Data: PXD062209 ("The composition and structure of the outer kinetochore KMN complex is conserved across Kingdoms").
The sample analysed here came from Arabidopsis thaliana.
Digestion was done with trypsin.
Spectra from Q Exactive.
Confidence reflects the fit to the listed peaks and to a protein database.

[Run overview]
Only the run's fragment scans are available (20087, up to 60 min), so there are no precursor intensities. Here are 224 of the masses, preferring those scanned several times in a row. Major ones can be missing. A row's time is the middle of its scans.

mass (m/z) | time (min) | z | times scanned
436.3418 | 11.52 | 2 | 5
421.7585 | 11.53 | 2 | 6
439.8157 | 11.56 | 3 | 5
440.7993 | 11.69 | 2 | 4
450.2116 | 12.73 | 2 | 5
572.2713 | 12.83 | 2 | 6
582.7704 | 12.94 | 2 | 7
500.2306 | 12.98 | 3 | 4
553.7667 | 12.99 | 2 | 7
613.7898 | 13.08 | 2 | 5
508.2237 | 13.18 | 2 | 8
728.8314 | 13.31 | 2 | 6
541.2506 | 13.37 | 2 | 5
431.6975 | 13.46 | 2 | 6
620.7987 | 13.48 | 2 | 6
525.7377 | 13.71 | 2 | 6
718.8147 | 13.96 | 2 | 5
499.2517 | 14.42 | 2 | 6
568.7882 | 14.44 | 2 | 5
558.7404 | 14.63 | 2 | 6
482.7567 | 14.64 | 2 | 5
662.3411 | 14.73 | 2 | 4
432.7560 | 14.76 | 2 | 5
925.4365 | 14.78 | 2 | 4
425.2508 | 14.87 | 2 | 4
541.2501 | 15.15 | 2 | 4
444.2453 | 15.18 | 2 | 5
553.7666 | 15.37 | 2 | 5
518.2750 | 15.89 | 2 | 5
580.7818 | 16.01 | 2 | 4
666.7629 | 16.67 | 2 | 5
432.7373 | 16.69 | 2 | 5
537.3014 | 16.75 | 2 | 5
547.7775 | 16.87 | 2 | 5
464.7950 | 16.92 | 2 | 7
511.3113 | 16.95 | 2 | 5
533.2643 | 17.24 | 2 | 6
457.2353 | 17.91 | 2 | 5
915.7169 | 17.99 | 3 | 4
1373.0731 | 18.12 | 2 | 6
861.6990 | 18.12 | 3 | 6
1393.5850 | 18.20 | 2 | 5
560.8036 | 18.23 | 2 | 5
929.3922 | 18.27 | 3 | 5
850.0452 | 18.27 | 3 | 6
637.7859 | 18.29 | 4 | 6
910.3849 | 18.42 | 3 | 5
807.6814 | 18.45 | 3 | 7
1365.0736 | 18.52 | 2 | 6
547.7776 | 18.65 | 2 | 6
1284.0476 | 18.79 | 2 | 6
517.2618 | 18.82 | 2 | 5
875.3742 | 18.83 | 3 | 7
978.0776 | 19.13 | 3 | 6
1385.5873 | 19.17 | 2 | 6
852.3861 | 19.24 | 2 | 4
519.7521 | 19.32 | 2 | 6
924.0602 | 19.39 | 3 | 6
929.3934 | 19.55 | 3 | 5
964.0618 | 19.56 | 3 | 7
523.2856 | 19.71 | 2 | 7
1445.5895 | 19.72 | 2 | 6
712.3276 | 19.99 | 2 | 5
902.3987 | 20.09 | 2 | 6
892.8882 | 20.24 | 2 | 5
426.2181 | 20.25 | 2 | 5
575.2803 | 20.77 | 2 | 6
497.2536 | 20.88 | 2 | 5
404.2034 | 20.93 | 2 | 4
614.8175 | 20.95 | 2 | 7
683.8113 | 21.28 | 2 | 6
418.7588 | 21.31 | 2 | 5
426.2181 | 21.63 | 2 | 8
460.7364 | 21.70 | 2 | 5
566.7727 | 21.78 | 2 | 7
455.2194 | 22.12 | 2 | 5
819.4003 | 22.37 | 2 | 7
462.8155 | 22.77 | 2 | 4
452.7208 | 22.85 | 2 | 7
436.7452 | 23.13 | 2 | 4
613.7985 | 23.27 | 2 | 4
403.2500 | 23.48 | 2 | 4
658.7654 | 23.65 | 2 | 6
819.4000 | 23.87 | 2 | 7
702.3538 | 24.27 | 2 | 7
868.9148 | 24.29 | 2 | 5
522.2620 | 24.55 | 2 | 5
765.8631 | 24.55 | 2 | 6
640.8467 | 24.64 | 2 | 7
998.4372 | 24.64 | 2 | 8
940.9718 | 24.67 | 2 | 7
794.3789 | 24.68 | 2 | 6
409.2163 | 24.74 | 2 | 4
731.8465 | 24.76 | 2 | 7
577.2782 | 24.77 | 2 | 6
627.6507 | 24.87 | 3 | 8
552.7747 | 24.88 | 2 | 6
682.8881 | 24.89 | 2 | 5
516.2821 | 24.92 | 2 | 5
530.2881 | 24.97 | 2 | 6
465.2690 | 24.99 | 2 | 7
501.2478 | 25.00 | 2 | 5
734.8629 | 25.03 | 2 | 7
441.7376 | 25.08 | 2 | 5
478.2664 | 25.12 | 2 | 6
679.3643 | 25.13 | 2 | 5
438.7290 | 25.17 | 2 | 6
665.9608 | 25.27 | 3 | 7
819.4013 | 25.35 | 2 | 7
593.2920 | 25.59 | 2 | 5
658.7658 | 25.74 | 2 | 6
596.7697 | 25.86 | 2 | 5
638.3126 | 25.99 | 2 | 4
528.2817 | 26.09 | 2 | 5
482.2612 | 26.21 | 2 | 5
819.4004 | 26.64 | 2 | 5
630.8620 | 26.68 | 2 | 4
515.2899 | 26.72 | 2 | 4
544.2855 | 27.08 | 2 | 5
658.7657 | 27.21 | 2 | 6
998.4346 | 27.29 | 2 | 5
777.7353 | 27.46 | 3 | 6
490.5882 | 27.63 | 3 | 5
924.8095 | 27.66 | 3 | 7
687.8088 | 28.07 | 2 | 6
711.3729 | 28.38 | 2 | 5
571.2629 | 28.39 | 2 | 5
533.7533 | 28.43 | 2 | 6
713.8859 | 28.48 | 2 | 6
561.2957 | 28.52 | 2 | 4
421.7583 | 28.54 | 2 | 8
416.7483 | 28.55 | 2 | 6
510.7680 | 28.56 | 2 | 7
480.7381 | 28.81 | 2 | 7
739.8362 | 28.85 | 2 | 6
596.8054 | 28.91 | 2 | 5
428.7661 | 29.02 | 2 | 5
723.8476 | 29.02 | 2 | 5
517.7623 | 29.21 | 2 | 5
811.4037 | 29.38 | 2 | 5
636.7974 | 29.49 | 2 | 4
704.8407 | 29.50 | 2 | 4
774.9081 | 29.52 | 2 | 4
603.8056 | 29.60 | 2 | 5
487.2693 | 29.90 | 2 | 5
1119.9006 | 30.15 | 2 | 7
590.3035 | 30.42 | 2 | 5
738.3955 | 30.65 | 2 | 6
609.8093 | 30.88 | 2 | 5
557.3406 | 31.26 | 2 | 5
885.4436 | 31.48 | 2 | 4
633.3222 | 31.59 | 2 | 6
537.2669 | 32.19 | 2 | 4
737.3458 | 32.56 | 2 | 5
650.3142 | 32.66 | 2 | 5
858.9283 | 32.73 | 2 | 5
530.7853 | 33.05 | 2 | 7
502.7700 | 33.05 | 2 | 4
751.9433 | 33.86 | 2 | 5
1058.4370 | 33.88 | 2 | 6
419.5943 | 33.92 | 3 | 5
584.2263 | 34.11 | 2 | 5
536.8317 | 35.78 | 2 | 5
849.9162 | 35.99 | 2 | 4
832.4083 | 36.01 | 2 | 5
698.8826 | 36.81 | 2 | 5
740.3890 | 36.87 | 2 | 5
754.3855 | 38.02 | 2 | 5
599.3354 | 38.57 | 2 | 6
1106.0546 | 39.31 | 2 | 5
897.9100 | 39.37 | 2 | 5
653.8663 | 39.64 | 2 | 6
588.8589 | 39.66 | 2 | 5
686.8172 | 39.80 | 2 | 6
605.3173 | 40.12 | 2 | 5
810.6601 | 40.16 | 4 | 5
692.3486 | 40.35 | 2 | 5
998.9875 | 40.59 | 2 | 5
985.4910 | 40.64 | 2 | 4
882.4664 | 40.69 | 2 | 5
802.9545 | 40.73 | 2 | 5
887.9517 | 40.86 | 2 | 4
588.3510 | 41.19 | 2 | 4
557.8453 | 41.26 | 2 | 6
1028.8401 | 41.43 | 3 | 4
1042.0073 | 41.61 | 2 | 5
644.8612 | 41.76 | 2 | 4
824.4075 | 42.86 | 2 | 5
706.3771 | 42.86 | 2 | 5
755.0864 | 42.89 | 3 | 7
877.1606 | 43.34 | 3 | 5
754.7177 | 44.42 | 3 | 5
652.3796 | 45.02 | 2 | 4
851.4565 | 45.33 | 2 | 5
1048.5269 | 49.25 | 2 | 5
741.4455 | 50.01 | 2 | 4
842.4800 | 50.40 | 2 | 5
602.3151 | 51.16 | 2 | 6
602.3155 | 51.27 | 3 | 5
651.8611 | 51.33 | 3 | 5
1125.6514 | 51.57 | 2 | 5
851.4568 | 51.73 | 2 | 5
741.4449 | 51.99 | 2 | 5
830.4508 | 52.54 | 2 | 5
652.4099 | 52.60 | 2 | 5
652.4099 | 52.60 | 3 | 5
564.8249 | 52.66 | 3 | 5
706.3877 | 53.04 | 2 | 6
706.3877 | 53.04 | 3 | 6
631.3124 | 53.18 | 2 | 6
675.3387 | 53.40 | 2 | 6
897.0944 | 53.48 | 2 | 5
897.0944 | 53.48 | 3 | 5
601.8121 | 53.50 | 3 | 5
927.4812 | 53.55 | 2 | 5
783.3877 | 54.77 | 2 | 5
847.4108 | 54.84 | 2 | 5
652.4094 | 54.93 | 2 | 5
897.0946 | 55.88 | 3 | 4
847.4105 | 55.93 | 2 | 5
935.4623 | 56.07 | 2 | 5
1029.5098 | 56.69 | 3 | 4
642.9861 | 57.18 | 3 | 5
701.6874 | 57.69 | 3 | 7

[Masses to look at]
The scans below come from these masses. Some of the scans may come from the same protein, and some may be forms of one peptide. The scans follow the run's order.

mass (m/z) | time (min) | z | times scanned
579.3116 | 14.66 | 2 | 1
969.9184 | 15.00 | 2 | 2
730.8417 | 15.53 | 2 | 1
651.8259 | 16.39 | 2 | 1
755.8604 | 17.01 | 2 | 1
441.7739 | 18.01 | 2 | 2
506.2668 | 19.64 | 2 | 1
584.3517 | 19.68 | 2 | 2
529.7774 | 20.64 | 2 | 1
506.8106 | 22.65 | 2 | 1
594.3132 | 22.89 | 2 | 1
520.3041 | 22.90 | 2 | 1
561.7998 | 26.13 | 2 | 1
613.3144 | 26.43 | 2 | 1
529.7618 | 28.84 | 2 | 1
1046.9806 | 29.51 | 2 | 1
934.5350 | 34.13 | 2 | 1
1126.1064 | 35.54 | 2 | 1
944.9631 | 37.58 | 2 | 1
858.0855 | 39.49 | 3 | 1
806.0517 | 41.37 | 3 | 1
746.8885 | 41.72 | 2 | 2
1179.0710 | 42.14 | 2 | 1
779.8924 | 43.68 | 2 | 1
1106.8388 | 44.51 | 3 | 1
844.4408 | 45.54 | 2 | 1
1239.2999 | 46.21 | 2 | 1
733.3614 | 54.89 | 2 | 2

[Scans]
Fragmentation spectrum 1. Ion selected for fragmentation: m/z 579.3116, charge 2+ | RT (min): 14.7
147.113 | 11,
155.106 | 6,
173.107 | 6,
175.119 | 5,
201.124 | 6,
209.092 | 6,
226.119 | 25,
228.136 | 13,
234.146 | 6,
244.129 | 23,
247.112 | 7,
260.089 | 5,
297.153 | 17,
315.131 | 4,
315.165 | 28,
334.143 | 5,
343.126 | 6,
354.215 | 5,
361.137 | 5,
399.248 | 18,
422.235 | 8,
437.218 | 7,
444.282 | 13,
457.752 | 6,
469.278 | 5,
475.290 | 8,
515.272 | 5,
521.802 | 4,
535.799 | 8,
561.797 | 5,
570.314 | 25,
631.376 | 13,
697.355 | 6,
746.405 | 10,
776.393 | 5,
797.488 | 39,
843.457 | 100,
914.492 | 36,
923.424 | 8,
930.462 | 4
Peak identities:
147.113: y1+ +K
475.290: y4+ +TQV
631.376: y6+ +GV
746.405: y7+ +D
843.457: y8+ +P
422.235: y8++
914.492: y9+ +A
457.752: y9++
521.802: y10++ +K
244.129: b2+ +DK
315.165: b3+ +A
226.119: b2-H2O+
297.153: b3-H2O+
570.314: precursor-H2O++
201.124: int VT
228.136: int QV
Rank 1: DKAPDGVTQVK
Confidence: firm
Other candidates: none close

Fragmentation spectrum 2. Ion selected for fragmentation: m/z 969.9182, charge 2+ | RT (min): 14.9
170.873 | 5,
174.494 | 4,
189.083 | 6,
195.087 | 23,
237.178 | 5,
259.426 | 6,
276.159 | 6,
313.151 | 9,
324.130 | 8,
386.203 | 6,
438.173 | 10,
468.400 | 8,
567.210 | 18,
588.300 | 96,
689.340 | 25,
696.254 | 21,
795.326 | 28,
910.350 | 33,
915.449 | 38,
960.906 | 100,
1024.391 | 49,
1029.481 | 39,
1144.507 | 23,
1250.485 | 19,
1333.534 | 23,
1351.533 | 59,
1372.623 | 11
Peak identities:
276.159: y2+ +EK
588.300: y5+ +PSQ
689.340: y6+ +T
915.449: y8+ +PE
1029.481: y9+ +N
1144.507: y10+ +D
1372.623: y12+ +EV
195.087: b2+ +HG
324.130: b3+ +E
438.173: b4+ +N
567.210: b5+ +E
696.254: b6+ +E
795.326: b7+ +V
910.350: b8+ +D
1024.391: b9+ +N
1250.485: b11+ +PE
1351.533: b12+ +T
386.203: y3-H2O+
1333.534: b12-H2O+
960.906: precursor-H2O++
313.151: int PSQ
Rank 1: HGENEEVDNPETPSQEK
Confidence: firm
Other candidates: none close

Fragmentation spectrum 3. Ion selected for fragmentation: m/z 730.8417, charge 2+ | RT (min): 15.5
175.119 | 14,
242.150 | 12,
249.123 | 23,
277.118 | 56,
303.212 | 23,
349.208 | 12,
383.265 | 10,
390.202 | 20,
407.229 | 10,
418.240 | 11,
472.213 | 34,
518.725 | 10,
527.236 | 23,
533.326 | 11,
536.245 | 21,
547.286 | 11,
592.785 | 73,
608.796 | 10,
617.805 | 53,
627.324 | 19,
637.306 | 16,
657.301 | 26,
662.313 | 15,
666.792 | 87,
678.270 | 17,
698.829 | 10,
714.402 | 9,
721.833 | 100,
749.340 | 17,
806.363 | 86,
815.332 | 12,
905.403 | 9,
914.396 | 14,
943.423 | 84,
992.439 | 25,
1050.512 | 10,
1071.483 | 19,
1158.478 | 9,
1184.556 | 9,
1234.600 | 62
Peak identities:
303.212: y2+ +RK
418.240: y3+ +D
547.286: y4+ +E
662.313: y5+ +D
749.340: y6+ +S
806.363: y7+ +G
943.423: y8+ +H
472.213: y8++
1071.483: y9+ +Q
536.245: y9++
1184.556: y10+ +L
592.785: y10++
657.301: y11++ +E
277.118: b2+ +FE
390.202: b3+ +L
914.396: b8+
1158.478: b10+ +ED
527.236: y9-H2O++
637.306: b5-H2O+
249.123: a2+
721.833: precursor-H2O++
242.150: int LQ
Rank 1: FELQHGSDEDRK
Confidence: firm
Other candidates: none close

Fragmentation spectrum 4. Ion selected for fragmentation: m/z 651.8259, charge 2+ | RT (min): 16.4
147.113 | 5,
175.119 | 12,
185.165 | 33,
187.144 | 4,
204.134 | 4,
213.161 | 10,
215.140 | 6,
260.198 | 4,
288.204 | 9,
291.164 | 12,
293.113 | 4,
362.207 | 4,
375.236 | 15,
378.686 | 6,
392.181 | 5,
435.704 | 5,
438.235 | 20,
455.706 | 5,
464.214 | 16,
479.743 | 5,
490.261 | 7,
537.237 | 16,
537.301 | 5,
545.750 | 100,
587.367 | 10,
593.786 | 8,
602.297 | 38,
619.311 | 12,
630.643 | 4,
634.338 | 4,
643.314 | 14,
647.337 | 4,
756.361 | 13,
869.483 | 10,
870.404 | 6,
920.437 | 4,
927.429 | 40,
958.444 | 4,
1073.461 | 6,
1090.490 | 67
Peak identities:
175.119: y1+ +R
375.236: y3+ +TV
490.261: y4+ +D
619.311: y5+ +E
756.361: y6+ +H
378.686: y6++
870.404: y7+ +N
435.704: y7++
927.429: y8+ +G
464.214: y8++
1090.490: y9+ +Y
545.750: y9++
602.297: y10++ +I
213.161: b2+ +VI
1073.461: y9-NH3+
537.237: y9-NH3++
593.786: y10-NH3++
455.706: b8-H2O++
185.165: a2+
643.314: precursor-NH3++
Rank 1: VIYGNHEDTVR
Confidence: firm
Other candidates: none close

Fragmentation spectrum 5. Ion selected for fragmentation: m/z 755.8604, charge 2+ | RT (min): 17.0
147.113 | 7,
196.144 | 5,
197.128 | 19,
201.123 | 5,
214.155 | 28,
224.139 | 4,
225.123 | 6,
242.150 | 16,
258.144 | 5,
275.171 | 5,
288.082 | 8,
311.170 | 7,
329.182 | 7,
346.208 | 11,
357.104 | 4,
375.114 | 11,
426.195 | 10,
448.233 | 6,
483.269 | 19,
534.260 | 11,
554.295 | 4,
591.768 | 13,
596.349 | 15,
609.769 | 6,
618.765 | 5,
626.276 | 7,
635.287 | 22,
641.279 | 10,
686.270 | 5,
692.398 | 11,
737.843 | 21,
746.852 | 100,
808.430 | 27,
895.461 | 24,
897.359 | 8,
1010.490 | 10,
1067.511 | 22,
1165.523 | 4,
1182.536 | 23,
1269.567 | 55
Peak identities:
147.113: y1+ +K
275.171: y2+ +Q
346.208: y3+ +A
483.269: y4+ +H
596.349: y5+ +I
808.430: y7+ +PD
895.461: y8+ +S
448.233: y8++
1010.490: y9+ +D
1067.511: y10+ +G
534.260: y10++
1182.536: y11+ +N(deam)
591.768: y11++
1269.567: y12+ +S
635.287: y12++
242.150: b2+ +QL
329.182: b3+ +S
258.144: y2-NH3+
626.276: y12-H2O++
224.139: b2-H2O+
225.123: b2-NH3+
311.170: b3-H2O+
426.195: b4-H2O+
897.359: b9-H2O+
609.769: b12-H2O++
214.155: a2+
746.852: precursor-H2O++
201.123: int LS
288.082: int N(deam)GD
375.114: int SN(deam)GD
Rank 1: QLSN(deam)GDSPDIHAQK
Confidence: firm
Other candidates: none close

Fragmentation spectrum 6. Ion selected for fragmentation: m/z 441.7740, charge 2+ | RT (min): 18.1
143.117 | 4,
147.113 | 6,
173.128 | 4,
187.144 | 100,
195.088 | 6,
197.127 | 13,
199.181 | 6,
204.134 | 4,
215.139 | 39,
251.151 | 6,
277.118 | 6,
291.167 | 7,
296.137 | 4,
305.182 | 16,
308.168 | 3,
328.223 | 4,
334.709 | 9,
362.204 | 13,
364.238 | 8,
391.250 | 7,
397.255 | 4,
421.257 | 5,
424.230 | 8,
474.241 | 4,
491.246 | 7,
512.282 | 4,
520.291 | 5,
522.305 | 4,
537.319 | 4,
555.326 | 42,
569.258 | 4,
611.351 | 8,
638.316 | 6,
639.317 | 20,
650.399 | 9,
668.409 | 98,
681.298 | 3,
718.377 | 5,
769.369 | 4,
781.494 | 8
Peak identities:
147.113: y1+ +K
305.182: y3+ +GT
555.326: y5+ +LH
668.409: y6+ +I
334.709: y6++
781.494: y7+ +L
391.250: y7++
215.139: b2+ +TL
328.223: b3+ +I
424.230: y4-H2O+
537.319: y5-H2O+
650.399: y6-H2O+
197.127: b2-H2O+
187.144: a2+
195.088: int HG
251.151: int LH
296.137: int HGT
364.238: int ILH
421.257: int ILHG
Rank 1: TLILHGTK
Confidence: good
Other candidates: none close

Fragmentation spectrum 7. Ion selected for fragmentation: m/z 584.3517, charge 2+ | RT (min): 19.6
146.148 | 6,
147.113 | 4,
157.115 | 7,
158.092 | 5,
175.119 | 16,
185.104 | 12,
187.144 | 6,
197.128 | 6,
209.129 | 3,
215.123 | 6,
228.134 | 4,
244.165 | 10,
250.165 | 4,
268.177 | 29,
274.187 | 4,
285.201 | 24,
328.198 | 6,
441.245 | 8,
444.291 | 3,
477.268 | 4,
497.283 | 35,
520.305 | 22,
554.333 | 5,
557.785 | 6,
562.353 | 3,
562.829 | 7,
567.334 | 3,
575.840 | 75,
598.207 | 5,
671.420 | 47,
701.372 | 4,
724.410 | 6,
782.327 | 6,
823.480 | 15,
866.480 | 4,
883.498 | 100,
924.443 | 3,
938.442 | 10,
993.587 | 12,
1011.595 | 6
Peak identities:
175.119: y1+ +R
444.291: y4+ +VLG
671.420: y6+ +NL
883.498: y8+ +PD
520.305: y9++ +R
285.201: b2+ +KR
497.283: b4+ +PD
724.410: b6+ +NL
823.480: b7+ +V
993.587: b9+ +LG
158.092: y1-NH3+
328.198: y3-NH3+
866.480: y8-NH3+
268.177: b2-NH3+
575.840: precursor-NH3++
228.134: int NL
Rank 1: KRPDNLVLGR
Confidence: firm
Other candidates: none close

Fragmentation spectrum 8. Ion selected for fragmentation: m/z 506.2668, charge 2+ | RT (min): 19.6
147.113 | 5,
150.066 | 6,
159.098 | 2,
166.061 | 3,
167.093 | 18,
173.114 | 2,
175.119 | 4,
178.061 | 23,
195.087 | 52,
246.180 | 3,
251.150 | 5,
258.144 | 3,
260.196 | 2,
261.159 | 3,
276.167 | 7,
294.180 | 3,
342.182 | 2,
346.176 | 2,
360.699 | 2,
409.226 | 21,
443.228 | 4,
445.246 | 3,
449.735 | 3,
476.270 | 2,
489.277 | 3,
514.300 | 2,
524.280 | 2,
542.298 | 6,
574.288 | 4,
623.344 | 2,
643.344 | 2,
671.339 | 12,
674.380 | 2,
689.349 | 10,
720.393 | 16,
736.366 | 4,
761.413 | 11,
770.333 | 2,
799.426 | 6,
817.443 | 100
Peak identities:
147.113: y1+ +K
476.270: y4+ +TVE
623.344: y5+ +F
720.393: y6+ +P
360.699: y6++
817.443: y7+ +P
409.226: y7++
195.087: b2+ +GH
258.144: y2-H2O+
799.426: y7-H2O+
167.093: a2+
342.182: int PPF
346.176: int PFT
443.228: int PPFT
445.246: int PFTV
542.298: int PPFTV
574.288: int PFTVE
671.339: int PPFTVE
Rank 1: GHPPFTVEK
Confidence: firm
Other candidates: none close

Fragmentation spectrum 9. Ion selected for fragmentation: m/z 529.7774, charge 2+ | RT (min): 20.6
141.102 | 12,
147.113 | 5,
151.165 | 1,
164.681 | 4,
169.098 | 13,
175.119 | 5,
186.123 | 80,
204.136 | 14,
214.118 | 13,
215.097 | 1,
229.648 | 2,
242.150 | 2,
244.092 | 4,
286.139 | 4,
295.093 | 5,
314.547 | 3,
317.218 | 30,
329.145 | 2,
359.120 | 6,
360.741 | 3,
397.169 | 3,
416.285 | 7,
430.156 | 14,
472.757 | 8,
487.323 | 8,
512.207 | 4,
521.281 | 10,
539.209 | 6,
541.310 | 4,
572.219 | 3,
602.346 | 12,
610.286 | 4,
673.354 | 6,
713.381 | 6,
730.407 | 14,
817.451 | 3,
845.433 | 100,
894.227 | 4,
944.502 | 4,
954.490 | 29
Peak identities:
147.113: y1+ +K
204.136: y2+ +G
317.218: y3+ +L
416.285: y4+ +V
487.323: y5+ +A
602.346: y6+ +D
730.407: y7+ +Q
845.433: y8+ +D
944.502: y9+ +V
472.757: y9++
214.118: b2+ +NV
329.145: b3+ +D
713.381: y7-NH3+
186.123: a2+
244.092: int DQ
286.139: int DAV
359.120: int DQD
430.156: int DQDA
Rank 1: NVDQDAVLGK
Confidence: firm
Other candidates: none close

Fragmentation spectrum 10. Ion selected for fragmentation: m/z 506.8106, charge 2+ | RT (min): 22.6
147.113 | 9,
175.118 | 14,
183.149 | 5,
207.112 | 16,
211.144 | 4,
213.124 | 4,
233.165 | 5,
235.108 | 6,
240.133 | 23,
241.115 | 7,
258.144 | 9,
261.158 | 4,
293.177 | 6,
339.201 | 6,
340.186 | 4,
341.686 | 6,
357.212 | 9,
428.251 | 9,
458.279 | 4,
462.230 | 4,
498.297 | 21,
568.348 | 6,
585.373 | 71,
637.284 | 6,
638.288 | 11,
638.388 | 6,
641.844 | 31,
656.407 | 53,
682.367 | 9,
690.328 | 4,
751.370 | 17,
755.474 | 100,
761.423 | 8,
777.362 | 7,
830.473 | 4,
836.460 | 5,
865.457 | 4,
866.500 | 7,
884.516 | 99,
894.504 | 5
Peak identities:
175.118: y1+ +R
585.373: y5+
656.407: y6+ +A
755.474: y7+ +V
884.516: y8+ +E
258.144: b2+ +KE
357.212: b3+ +V
428.251: b4+ +A
638.388: b6+ +PL
568.348: y5-NH3+
866.500: y8-H2O+
240.133: b2-H2O+
241.115: b2-NH3+
339.201: b3-H2O+
340.186: b3-NH3+
498.297: precursor-NH3++
183.149: int PL-CO
211.144: int PL
Rank 1: KEVAPLISR
Confidence: firm
Other candidates: none close

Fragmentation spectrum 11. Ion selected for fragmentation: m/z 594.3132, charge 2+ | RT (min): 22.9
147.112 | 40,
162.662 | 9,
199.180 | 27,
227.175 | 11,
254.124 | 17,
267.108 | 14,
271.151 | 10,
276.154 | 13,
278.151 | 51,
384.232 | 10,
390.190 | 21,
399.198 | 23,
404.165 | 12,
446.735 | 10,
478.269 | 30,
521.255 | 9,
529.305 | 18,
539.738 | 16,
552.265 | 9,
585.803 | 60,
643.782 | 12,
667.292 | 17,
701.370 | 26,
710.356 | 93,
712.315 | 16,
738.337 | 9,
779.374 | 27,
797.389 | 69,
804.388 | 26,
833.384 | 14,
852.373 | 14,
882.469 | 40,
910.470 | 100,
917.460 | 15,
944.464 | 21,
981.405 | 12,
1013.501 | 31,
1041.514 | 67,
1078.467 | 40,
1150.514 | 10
Peak identities:
147.112: y1+ +K
278.151: y2+ +M
478.269: y4+ +SL
804.388: y7+ +PND
917.460: y8+ +L
271.151: b2+ +NR
384.232: b3+ +L
710.356: b6+ +PND
797.389: b7+ +S
399.198: b7++
910.470: b8+ +L
1041.514: b9+ +M
521.255: b9++
254.124: b2-NH3+
779.374: b7-H2O+
390.190: b7-H2O++
446.735: b8-H2O++
585.803: precursor-NH3++
Rank 1: NRLPNDSLMK
Confidence: firm
Other candidates: none close

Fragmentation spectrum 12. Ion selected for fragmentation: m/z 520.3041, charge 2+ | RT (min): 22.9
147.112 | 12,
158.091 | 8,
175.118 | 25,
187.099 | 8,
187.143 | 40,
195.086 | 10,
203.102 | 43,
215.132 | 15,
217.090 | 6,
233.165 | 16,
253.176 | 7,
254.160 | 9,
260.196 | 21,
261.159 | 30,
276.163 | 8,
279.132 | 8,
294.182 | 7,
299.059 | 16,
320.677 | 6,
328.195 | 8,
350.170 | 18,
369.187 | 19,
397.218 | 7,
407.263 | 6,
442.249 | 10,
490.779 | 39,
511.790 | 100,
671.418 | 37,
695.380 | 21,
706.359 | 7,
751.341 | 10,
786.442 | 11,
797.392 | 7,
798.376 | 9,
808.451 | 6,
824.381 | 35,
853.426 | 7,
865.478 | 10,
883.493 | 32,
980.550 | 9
Compared with scan 7, the neutral mass is about 128.10 Da lighter. Recurring here: that scan's y1+, y6+ and y8+. Moved by the same mass: that scan's b4+ to 369.187 (b3+ here), b7+ to 695.380 (b6+ here), b9+ to 865.478 (b8+ here).
Peak identities:
175.118: y1+ +R
671.418: y6+
786.442: y7+ +D
883.493: y8+ +P
442.249: y8++
254.160: b2+ +RP
369.187: b3+ +D
695.380: b6+ +NLV
865.478: b8+ +LG
158.091: y1-NH3+
328.195: y3-NH3+
511.790: precursor-NH3++
Rank 1: RPDNLVLGR
Confidence: firm
Other candidates: none close

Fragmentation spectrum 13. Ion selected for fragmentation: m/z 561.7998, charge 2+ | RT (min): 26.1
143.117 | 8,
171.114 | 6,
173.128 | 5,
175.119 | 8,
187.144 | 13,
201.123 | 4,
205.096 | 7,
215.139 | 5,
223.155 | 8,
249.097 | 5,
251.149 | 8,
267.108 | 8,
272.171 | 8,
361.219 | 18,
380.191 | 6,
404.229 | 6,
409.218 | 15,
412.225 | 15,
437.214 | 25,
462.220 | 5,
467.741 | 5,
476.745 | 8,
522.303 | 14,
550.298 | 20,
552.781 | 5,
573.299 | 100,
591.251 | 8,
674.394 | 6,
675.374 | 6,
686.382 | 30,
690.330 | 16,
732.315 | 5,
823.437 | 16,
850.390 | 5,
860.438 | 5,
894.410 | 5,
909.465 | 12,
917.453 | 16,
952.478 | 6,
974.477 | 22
Peak identities:
175.119: y1+ +R
361.219: y3+ +SV
573.299: y5+ +PD
686.382: y6+ +I
823.437: y7+ +H
412.225: y7++
952.478: y8+ +E
476.745: y8++
171.114: b2+ +GL
437.214: b4+ +EH
550.298: b5+ +I
467.741: y8-H2O++
143.117: a2+
409.218: a4+
522.303: a5+
223.155: int HI-CO
249.097: int EH-H2O
251.149: int HI
267.108: int EH
380.191: int LEH
Rank 1: GLEHIPDSVR
Confidence: firm
Other candidates: none close

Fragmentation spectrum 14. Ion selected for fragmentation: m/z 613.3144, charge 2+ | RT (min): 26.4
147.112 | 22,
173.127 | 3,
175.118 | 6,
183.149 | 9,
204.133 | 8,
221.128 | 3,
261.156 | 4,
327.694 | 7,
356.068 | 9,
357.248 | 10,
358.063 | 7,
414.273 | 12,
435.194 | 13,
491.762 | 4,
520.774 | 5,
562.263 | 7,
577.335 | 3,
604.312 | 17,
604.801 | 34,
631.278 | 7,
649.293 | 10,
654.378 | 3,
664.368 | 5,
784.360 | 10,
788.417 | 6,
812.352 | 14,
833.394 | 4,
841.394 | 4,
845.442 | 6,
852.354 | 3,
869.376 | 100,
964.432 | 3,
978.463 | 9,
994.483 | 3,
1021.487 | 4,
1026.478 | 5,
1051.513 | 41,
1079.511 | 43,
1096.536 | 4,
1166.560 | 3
Peak identities:
147.112: y1+ +K
357.248: y3+ +PI
414.273: y4+ +G
577.335: y5+ +Y
664.368: y6+ +S
562.263: b4+
649.293: b5+ +S
812.352: b6+ +Y
869.376: b7+ +G
435.194: b7++
1079.511: b9+ +PI
1051.513: y9-H2O+
631.278: b5-H2O+
852.354: b7-NH3+
784.360: a6+
604.312: precursor-H2O++
604.801: precursor-NH3++
Rank 1: REFESYGPIK
Confidence: firm
Other candidates: none close

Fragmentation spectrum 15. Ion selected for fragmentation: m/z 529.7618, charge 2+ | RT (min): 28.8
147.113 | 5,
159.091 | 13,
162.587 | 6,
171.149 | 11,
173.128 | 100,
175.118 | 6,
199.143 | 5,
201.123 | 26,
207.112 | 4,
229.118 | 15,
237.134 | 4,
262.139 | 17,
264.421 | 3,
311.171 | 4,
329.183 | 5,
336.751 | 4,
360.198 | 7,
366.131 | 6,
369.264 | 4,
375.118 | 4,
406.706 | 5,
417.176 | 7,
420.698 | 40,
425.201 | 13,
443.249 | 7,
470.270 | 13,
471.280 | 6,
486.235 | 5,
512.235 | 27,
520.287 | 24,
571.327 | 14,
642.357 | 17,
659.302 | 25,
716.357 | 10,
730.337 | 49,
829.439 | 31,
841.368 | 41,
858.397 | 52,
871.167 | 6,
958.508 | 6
Peak identities:
147.113: y1+ +K
262.139: y2+ +D
425.201: y3+ +Y
512.235: y4+ +S
659.302: y5+ +F
730.337: y6+ +A
858.397: y7+ +Q
201.123: b2+ +SL
329.183: b3+ +Q
841.368: y7-NH3+
420.698: y7-H2O++
311.171: b3-H2O+
173.128: a2+
366.131: int SYD
Rank 1: SLQAFSYDK
Confidence: firm
Other candidates: none close

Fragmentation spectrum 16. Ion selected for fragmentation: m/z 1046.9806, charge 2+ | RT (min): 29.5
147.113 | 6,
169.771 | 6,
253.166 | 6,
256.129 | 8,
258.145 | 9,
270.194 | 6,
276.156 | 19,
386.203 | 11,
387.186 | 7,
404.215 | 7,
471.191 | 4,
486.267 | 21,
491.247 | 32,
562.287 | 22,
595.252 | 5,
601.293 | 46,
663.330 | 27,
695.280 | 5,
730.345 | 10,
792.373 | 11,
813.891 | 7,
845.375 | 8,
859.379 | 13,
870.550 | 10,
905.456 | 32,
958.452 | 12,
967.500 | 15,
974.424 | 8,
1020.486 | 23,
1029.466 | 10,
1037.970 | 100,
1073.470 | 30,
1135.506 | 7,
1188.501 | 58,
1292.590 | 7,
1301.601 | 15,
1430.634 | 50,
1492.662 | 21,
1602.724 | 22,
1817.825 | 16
Peak identities:
147.113: y1+ +K
276.156: y2+ +E
404.215: y3+ +Q
491.247: y4+ +S
562.287: y5+ +A
663.330: y6+ +T
792.373: y7+ +E
905.456: y8+ +L
1020.486: y9+ +D
1135.506: y10+ +D
1492.662: y13+ +EEV
270.194: b2+ +IR
486.267: b4+ +TD
601.293: b5+ +D
730.345: b6+ +E
859.379: b7+ +E
958.452: b8+ +V
1073.470: b9+ +D
1188.501: b10+ +D
1301.601: b11+ +L
1430.634: b12+ +E
1602.724: b14+ +TA
845.375: b15++ +S
1817.825: b16+ +Q
258.145: y2-H2O+
386.203: y3-H2O+
387.186: y3-NH3+
253.166: b2-NH3+
1037.970: precursor-H2O++
Rank 1: IRTDDEEVDDLETASQEK
Confidence: firm
Other candidates: none close

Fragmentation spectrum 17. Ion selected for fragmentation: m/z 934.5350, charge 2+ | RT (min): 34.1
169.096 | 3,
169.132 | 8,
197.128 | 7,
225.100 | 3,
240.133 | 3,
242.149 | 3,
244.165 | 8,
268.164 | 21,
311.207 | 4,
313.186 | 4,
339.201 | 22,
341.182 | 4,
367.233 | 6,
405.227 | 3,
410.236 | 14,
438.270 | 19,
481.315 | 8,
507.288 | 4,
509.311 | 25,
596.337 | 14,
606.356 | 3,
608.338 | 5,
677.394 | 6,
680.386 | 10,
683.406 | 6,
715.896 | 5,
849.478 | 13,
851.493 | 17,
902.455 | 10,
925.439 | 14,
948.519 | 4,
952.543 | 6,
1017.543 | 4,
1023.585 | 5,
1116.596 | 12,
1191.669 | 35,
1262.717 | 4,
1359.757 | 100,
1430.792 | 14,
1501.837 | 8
Peak identities:
244.165: y2+ +PK
683.406: y7+
851.493: y9+ +PA
952.543: y10+ +T
1023.585: y11+ +A
1191.669: y13+ +PA
596.337: y13++
1262.717: y14+ +A
1359.757: y15+ +P
680.386: y15++
1430.792: y16+ +A
715.896: y16++
1501.837: y17+ +A
849.478: y19++ +PV
268.164: b3+ +VAP
367.233: b4+ +V
438.270: b5+ +A
509.311: b6+ +A
606.356: b7+ +P
677.394: b8+ +A
481.315: a6+
169.096: int AP
169.132: int PV-CO
197.128: int PV
240.133: int AAP
242.149: int VAA
339.201: int APVA
341.182: int PAAT
507.288: int PVAAPA
Rank 1: VAPVAAPAPAATPAPTAAVPK
Confidence: firm
Other candidates: none close

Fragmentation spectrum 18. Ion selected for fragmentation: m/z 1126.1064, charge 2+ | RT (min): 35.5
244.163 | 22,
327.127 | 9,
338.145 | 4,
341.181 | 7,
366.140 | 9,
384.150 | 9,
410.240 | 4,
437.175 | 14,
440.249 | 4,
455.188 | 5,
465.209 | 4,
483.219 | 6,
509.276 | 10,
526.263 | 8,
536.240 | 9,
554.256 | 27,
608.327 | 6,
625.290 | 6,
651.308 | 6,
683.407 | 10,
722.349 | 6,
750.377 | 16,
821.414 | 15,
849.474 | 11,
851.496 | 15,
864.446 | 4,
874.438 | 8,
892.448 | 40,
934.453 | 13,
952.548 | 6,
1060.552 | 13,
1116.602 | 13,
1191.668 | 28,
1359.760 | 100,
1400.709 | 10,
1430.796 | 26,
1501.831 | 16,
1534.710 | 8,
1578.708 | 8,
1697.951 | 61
Against scan 17, this peptide measures about 383.14 Da heavier. Shared peaks include that scan's y7+, y9+, y10+, y13+, y15+, y16+, y17+ and y19++. Moved by the same mass: that scan's b3+ to 651.308 (b8+ here), b4+ to 750.377 (b9+ here), b5+ to 821.414 (b10+ here), b6+ to 892.448 (b11+ here).
Peak identities:
244.163: y2+ +PK
683.407: y7+
851.496: y9+ +PA
952.548: y10+ +T
1191.668: y13+ +PAA
1359.760: y15+ +PA
1430.796: y16+ +A
1501.831: y17+ +A
1697.951: y19+ +PV
849.474: y19++
384.150: b5+
483.219: b6+ +V
554.256: b7+ +A
651.308: b8+ +P
750.377: b9+ +V
821.414: b10+ +A
892.448: b11+ +A
1400.709: b17+
366.140: b5-H2O+
465.209: b6-H2O+
536.240: b7-H2O+
874.438: b11-H2O+
526.263: a7+
327.127: int PGGD
341.181: int PAAT
440.249: int PTAAV
Rank 1: GPGGDVAPVAAPAPAATPAPTAAVPK
Confidence: good
Other candidates: none close

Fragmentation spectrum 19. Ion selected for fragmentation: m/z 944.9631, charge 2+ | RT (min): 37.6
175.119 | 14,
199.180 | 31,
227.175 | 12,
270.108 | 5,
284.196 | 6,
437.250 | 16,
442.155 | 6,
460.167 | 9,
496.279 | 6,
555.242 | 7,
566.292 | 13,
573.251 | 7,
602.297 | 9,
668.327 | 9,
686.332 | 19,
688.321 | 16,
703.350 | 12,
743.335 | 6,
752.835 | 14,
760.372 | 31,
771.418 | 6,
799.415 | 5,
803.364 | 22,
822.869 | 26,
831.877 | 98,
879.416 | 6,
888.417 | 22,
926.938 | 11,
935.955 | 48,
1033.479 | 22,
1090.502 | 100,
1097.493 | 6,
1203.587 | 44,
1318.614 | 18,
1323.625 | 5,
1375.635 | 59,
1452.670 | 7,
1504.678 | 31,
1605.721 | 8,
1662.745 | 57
Peak identities:
175.119: y1+ +R
437.250: y3+ +YV
566.292: y4+ +E
703.350: y5+ +H
760.372: y6+ +G
1033.479: y8+ +SW
1090.502: y9+ +G
1203.587: y10+ +I
602.297: y10++
1318.614: y11+ +D
1375.635: y12+ +G
688.321: y12++
1504.678: y13+ +E
752.835: y13++
1605.721: y14+ +T
803.364: y14++
1662.745: y15+ +G
831.877: y15++
888.417: y16++ +I
227.175: b2+ +LI
284.196: b3+ +G
686.332: b7+
799.415: b8+ +I
1323.625: b13+
1452.670: b14+ +E
822.869: y15-H2O++
879.416: y16-H2O++
496.279: b5-H2O+
668.327: b7-H2O+
199.180: a2+
771.418: a8+
935.955: precursor-H2O++
Rank 1: LIGTEGDIGSWGHEYVR
Confidence: firm
Other candidates: none close

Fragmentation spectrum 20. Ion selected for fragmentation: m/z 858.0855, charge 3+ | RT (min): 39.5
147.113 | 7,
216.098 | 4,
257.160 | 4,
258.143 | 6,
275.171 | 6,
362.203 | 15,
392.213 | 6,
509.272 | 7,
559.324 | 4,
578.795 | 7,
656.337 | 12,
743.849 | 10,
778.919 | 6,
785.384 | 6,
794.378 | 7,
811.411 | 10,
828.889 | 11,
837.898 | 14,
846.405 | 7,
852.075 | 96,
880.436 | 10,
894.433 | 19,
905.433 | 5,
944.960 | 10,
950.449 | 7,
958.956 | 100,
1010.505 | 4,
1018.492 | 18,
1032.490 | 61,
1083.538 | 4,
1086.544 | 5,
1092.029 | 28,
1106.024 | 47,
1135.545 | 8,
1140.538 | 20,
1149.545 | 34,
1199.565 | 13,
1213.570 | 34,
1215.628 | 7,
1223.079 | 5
Peak identities:
147.113: y1+ +K
275.171: y2+ +Q
362.203: y3+ +S
509.272: y4+ +F
656.337: y5+ +F
785.384: y6+ +E
1086.544: y9+ +TSL
392.213: b6++
578.795: b9++ +PFE
743.849: b13++
794.378: b14++ +T
837.898: b15++ +S
894.433: b16++ +L
958.956: b17++ +E
1032.490: b18++ +F
1106.024: b19++ +F
1149.545: b20++ +S
1213.570: b21++ +Q
257.160: y2-H2O+
258.143: y2-NH3+
1199.565: y21-H2O++
1010.505: b8-NH3+
828.889: b15-H2O++
950.449: b17-NH3++
1140.538: b20-H2O++
852.075: precursor-H2O+++
216.098: int SQ
Rank 1: RNENIRPFESGGETSLEFFSQK
Confidence: firm
Other candidates: none close

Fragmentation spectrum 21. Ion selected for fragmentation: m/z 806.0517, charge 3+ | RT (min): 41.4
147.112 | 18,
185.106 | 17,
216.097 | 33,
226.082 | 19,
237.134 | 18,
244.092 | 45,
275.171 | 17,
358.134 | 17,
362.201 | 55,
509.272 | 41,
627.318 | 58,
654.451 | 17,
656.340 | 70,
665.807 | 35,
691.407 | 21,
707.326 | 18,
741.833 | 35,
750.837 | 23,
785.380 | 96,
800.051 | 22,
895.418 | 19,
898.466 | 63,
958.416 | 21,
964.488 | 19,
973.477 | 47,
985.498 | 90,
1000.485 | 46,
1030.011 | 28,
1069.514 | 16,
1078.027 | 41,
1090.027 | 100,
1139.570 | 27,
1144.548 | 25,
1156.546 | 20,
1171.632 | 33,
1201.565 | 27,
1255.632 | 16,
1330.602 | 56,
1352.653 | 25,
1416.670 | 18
Relative to scan 20, the neutral mass is about 156.10 Da lighter. Recurring here: scan 20's y1+, y2+, y3+, y4+, y5+ and y6+. Shifted by that mass, divided by the ion's charge: scan 20's b13++ to 665.807 (b12++ here).
Peak identities:
147.112: y1+ +K
275.171: y2+ +Q
362.201: y3+ +S
509.272: y4+ +F
656.340: y5+ +F
785.380: y6+ +E
898.466: y7+ +L
985.498: y8+ +S
1416.670: y13+
895.418: y16++ +PFE
973.477: y17++ +R
1030.011: y18++ +I
244.092: b2+ +NE
358.134: b3+ +N
627.318: b5+ +IR
1000.485: b8+ +PFE
1144.548: b10+ +SG
1201.565: b11+ +G
1330.602: b12+ +E
665.807: b12++
1078.027: y19-H2O++
226.082: b2-H2O+
1069.514: b9-H2O+
707.326: b13-H2O++
750.837: b14-H2O++
216.097: a2+
800.051: precursor-H2O+++
Rank 1: NENIRPFESGGETSLEFFSQK
Confidence: firm
Other candidates: none close

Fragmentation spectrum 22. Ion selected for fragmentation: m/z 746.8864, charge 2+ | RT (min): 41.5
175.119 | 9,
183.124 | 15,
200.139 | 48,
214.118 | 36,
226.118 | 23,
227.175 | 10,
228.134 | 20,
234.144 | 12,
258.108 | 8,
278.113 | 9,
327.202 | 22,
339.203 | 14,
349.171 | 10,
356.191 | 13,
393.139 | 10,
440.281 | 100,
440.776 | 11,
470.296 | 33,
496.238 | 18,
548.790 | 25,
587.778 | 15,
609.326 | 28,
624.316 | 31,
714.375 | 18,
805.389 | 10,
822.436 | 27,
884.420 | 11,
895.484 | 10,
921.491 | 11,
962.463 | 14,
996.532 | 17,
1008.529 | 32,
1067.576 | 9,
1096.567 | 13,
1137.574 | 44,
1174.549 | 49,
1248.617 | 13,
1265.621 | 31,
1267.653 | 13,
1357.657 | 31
Peak identities:
234.144: y2+ +SK
349.171: y3+ +D
496.238: y4+ +F
609.326: y5+ +L
822.436: y7+ +NV
921.491: y8+ +V
1008.529: y9+ +S
1137.574: y10+ +E
1265.621: y11+ +Q
228.134: b2+ +NL
356.191: b3+ +Q
1248.617: y11-NH3+
624.316: y11-H2O++
200.139: a2+
327.202: int NVL
Rank 1: NLQESVNVLFDSK
Confidence: firm
Other candidates: none close

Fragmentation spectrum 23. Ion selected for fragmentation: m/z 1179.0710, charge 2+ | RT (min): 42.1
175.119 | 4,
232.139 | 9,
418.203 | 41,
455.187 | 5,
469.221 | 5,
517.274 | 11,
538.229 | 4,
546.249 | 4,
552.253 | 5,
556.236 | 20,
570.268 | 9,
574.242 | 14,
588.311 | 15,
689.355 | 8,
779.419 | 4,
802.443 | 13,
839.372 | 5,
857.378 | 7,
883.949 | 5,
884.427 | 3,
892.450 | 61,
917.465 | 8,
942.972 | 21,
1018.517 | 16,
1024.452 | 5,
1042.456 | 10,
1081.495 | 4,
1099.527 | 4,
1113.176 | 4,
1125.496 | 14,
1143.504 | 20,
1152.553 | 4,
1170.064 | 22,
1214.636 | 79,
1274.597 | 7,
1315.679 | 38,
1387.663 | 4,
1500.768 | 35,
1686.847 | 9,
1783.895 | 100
Peak identities:
175.119: y1+ +R
232.139: y2+ +G
418.203: y4+ +GE
517.274: y5+ +V
588.311: y6+ +A
689.355: y7+ +T
802.443: y8+ +L
917.465: y9+ +D
1018.517: y10+ +T
1214.636: y12+ +PV
1315.679: y13+ +T
1500.768: y15+ +GQ
1686.847: y16+ +W
1783.895: y17+ +P
892.450: y17++
942.972: y18++ +T
574.242: b7+
857.378: b9+ +PW
1042.456: b11+ +GQ
1143.504: b12+ +T
883.949: y17-NH3++
1099.527: y22-NH3++
455.187: b6-H2O+
556.236: b7-H2O+
839.372: b9-H2O+
1024.452: b11-H2O+
1125.496: b12-H2O+
546.249: a7+
1170.064: precursor-H2O++
469.221: int PWGQ
570.268: int PWGQT
Rank 1: AAGGSETPWGQTPVTDLTAVGEGR
Confidence: firm
Other candidates: none close

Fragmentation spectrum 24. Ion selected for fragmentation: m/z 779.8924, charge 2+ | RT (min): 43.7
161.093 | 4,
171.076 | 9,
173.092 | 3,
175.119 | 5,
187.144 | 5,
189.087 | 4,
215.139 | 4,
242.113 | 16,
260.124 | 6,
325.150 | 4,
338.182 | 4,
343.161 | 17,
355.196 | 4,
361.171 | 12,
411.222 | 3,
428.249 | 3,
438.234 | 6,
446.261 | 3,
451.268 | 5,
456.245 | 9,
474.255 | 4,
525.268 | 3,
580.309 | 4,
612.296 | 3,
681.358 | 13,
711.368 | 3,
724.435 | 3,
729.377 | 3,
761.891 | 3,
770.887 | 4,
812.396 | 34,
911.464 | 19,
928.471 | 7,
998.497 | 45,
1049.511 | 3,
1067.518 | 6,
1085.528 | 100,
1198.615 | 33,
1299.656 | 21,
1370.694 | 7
Peak identities:
175.119: y1+ +R
338.182: y2+ +Y
451.268: y3+ +L
580.309: y4+ +E
681.358: y5+ +T
812.396: y6+ +M
911.464: y7+ +V
998.497: y8+ +S
1085.528: y9+ +S
1198.615: y10+ +L
1299.656: y11+ +T
1370.694: y12+ +A
189.087: b2+ +TS
260.124: b3+ +A
361.171: b4+ +T
474.255: b5+ +L
1067.518: y9-H2O+
171.076: b2-H2O+
242.113: b3-H2O+
343.161: b4-H2O+
161.093: a2+
446.261: a5+
770.887: precursor-H2O++
173.092: int AT
187.144: int TL-CO
215.139: int TL
Rank 1: TSATLSSVMTELYR
Confidence: firm
Other candidates: none close

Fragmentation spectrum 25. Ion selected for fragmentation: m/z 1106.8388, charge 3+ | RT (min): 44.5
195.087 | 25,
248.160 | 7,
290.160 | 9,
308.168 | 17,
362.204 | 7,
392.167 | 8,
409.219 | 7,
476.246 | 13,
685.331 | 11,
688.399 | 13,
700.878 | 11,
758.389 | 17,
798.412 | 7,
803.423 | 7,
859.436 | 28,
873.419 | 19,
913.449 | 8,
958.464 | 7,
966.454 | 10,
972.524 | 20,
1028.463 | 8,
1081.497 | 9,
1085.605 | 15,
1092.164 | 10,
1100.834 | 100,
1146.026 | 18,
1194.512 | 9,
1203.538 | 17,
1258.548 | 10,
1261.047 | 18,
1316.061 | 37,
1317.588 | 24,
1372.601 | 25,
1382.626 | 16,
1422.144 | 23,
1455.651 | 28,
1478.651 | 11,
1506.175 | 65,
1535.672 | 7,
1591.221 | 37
Peak identities:
248.160: y2+ +TK
362.204: y3+ +N
476.246: y4+ +N
688.399: y6+ +IV
803.423: y7+ +D
700.878: y12++
758.389: y13++ +D
873.419: y15++ +DD
966.454: y17++ +AD
1081.497: y19++ +MV
1146.026: y20++ +E
1203.538: y21++ +D
1261.047: y22++ +D
1317.588: y23++ +L
1455.651: y25++ +FE
1506.175: y26++ +T
1591.221: y28++ +GI
195.087: b2+ +HG
308.168: b3+ +I
409.219: b4+ +T
685.331: b6+ +FE
798.412: b7+ +L
913.449: b8+ +D
1028.463: b9+ +D
1194.512: b21++
1258.548: b22++ +Q
1316.061: b23++ +D
1372.601: b24++ +I
1422.144: b25++ +V
290.160: b3-H2O+
1100.834: precursor-H2O+++
Rank 1: HGITFELDDEMVADDDDREALQDIVNNTK
Confidence: firm
Other candidates: none close

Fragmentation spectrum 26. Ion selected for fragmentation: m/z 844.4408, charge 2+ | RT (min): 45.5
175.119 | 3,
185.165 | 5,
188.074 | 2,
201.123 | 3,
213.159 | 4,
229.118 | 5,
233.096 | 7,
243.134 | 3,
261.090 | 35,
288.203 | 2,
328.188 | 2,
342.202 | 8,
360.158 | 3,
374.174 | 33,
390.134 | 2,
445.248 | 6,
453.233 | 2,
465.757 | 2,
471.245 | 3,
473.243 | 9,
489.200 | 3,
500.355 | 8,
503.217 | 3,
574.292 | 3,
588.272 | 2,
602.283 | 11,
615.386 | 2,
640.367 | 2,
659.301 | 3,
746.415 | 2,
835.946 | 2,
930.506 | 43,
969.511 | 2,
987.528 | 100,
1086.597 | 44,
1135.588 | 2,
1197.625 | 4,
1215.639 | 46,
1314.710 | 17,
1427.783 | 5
Peak identities:
175.119: y1+ +R
288.203: y2+ +I
500.355: y4+ +LV
615.386: y5+ +D
746.415: y6+ +M
930.506: y8+ +PS
465.757: y8++
987.528: y9+ +G
1086.597: y10+ +V
1215.639: y11+ +E
1314.710: y12+ +V
1427.783: y13+ +L
261.090: b2+ +ME
374.174: b3+ +L
473.243: b4+ +V
602.283: b5+ +E
969.511: y9-H2O+
1197.625: y11-H2O+
233.096: a2+
445.248: a4+
574.292: a5+
185.165: int LV-CO
201.123: int VE-CO
213.159: int LV
229.118: int VE
243.134: int EL
328.188: int VEV
342.202: int ELV
360.158: int MDL
471.245: int ELVE
Rank 1: MELVEVGPSMDLVIR
Confidence: firm
Other candidates: none close

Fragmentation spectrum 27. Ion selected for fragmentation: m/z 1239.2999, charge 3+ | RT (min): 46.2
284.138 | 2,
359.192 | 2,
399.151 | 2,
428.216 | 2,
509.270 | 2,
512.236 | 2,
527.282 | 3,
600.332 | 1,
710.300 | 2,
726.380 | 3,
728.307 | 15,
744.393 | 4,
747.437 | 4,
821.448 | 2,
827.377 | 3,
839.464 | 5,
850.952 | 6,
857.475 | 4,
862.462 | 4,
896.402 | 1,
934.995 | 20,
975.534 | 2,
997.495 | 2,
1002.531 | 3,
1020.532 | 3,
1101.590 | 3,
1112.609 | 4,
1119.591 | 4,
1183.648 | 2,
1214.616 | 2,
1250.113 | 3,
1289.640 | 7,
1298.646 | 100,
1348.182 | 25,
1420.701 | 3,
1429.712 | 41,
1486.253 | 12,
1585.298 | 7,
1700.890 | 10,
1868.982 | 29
Peak identities: none
Rank 1: unknown

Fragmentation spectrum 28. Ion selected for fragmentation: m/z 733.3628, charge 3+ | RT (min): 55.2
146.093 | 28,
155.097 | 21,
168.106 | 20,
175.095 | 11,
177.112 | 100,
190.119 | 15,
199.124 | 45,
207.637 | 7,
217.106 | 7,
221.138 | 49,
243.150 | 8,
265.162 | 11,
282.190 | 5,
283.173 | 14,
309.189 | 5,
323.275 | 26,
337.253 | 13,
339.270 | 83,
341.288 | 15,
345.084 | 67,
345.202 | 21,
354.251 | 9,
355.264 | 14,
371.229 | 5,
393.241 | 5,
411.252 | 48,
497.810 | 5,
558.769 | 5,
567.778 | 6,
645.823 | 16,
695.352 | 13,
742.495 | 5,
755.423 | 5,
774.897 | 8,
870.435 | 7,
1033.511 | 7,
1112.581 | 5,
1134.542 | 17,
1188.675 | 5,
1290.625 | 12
Peak identities: none
Rank 1: not identified

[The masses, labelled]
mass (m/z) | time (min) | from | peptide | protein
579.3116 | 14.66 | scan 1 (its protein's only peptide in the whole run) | DKAPDGVTQVK | MAG5 (rests on one peptide)
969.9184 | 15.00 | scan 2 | HGENEEVDNPETPSQEK | Stress response protein (A0A5S9WQY2)
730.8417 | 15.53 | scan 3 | FELQHGSDEDRK | STA1
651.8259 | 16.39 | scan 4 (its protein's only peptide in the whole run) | VIYGNHEDTVR | MKK5 (rests on one peptide)
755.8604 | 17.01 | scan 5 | QLSN(deam)GDSPDIHAQK | At5g13560 (Q8GY46)
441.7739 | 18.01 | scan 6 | TLILHGTK | At3g23620
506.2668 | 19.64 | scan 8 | GHPPFTVEK | NRPA1
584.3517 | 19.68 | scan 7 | KRPDNLVLGR | At3g23620
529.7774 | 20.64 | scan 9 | NVDQDAVLGK | At3g23620
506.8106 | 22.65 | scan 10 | KEVAPLISR | At5g13560 (Q8GY46)
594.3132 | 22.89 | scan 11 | NRLPNDSLMK | At3g23620
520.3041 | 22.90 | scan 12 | RPDNLVLGR | At3g23620
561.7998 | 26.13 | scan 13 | GLEHIPDSVR | STA1
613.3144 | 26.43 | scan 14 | REFESYGPIK | RNU1
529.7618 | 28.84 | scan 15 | SLQAFSYDK | a variant or close relative of At3g23620
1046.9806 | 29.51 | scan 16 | IRTDDEEVDDLETASQEK | Stress response protein (A0A5S9WQY2)
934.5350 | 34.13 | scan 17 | VAPVAAPAPAATPAPTAAVPK | RPL19A
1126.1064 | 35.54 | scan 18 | GPGGDVAPVAAPAPAATPAPTAAVPK | RPL19A
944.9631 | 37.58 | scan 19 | LIGTEGDIGSWGHEYVR | RPN1A
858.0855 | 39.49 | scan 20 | RNENIRPFESGGETSLEFFSQK | At3g23620
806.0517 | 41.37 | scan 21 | NENIRPFESGGETSLEFFSQK | At3g23620
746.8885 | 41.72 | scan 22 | NLQESVNVLFDSK | NRPA1
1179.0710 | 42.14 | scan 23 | AAGGSETPWGQTPVTDLTAVGEGR | STA1
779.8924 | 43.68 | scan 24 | TSATLSSVMTELYR | At3g23620
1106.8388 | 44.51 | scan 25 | HGITFELDDEMVADDDDREALQDIVNNTK | RPN1A
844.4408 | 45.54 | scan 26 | MELVEVGPSMDLVIR | At3g23620
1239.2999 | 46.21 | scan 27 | unknown | -
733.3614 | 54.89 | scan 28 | unknown | -

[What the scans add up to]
- Scans 2 and 16: 2 peptides of Stress response protein (At1g60640, A0A5S9WQY2). These scans cover residues 152-169 and 279-295 of its 340 residues.
- Scans 3, 13 and 23: 3 peptides of Protein STABILIZED1 (STA1, Q9ZT71). These scans cover residues 302-325, 474-483 and 969-980 of its 1029 residues.
- Scans 5 and 10: 2 peptides of At5g13560 (At5g13560, Q8GY46). These scans cover residues 288-301 and 474-482 of its 679 residues.
- Scans 6, 7, 9, 11, 12, 15, 20, 21, 24 and 26: 10 peptides of Ribosome production factor 2 homolog (At3g23620, Q9LUG5) or of its close relatives.
- Scans 8 and 22: 2 peptides of DNA-directed RNA polymerase I subunit 1 (NRPA1, Q9SVY0). These scans cover residues 401-413 and 731-739 of its 1670 residues.
- Scans 17 and 18: 2 peptides of Large ribosomal subunit protein eL19x (RPL19A, Q9SRX2). These scans cover residues 184-209 of its 214 residues.
- Scans 19 and 25: 2 peptides of 26S proteasome non-ATPase regulatory subunit 2 homolog A (RPN1A, Q9SIV2). These scans cover residues 140-156 and 296-324 of its 891 residues.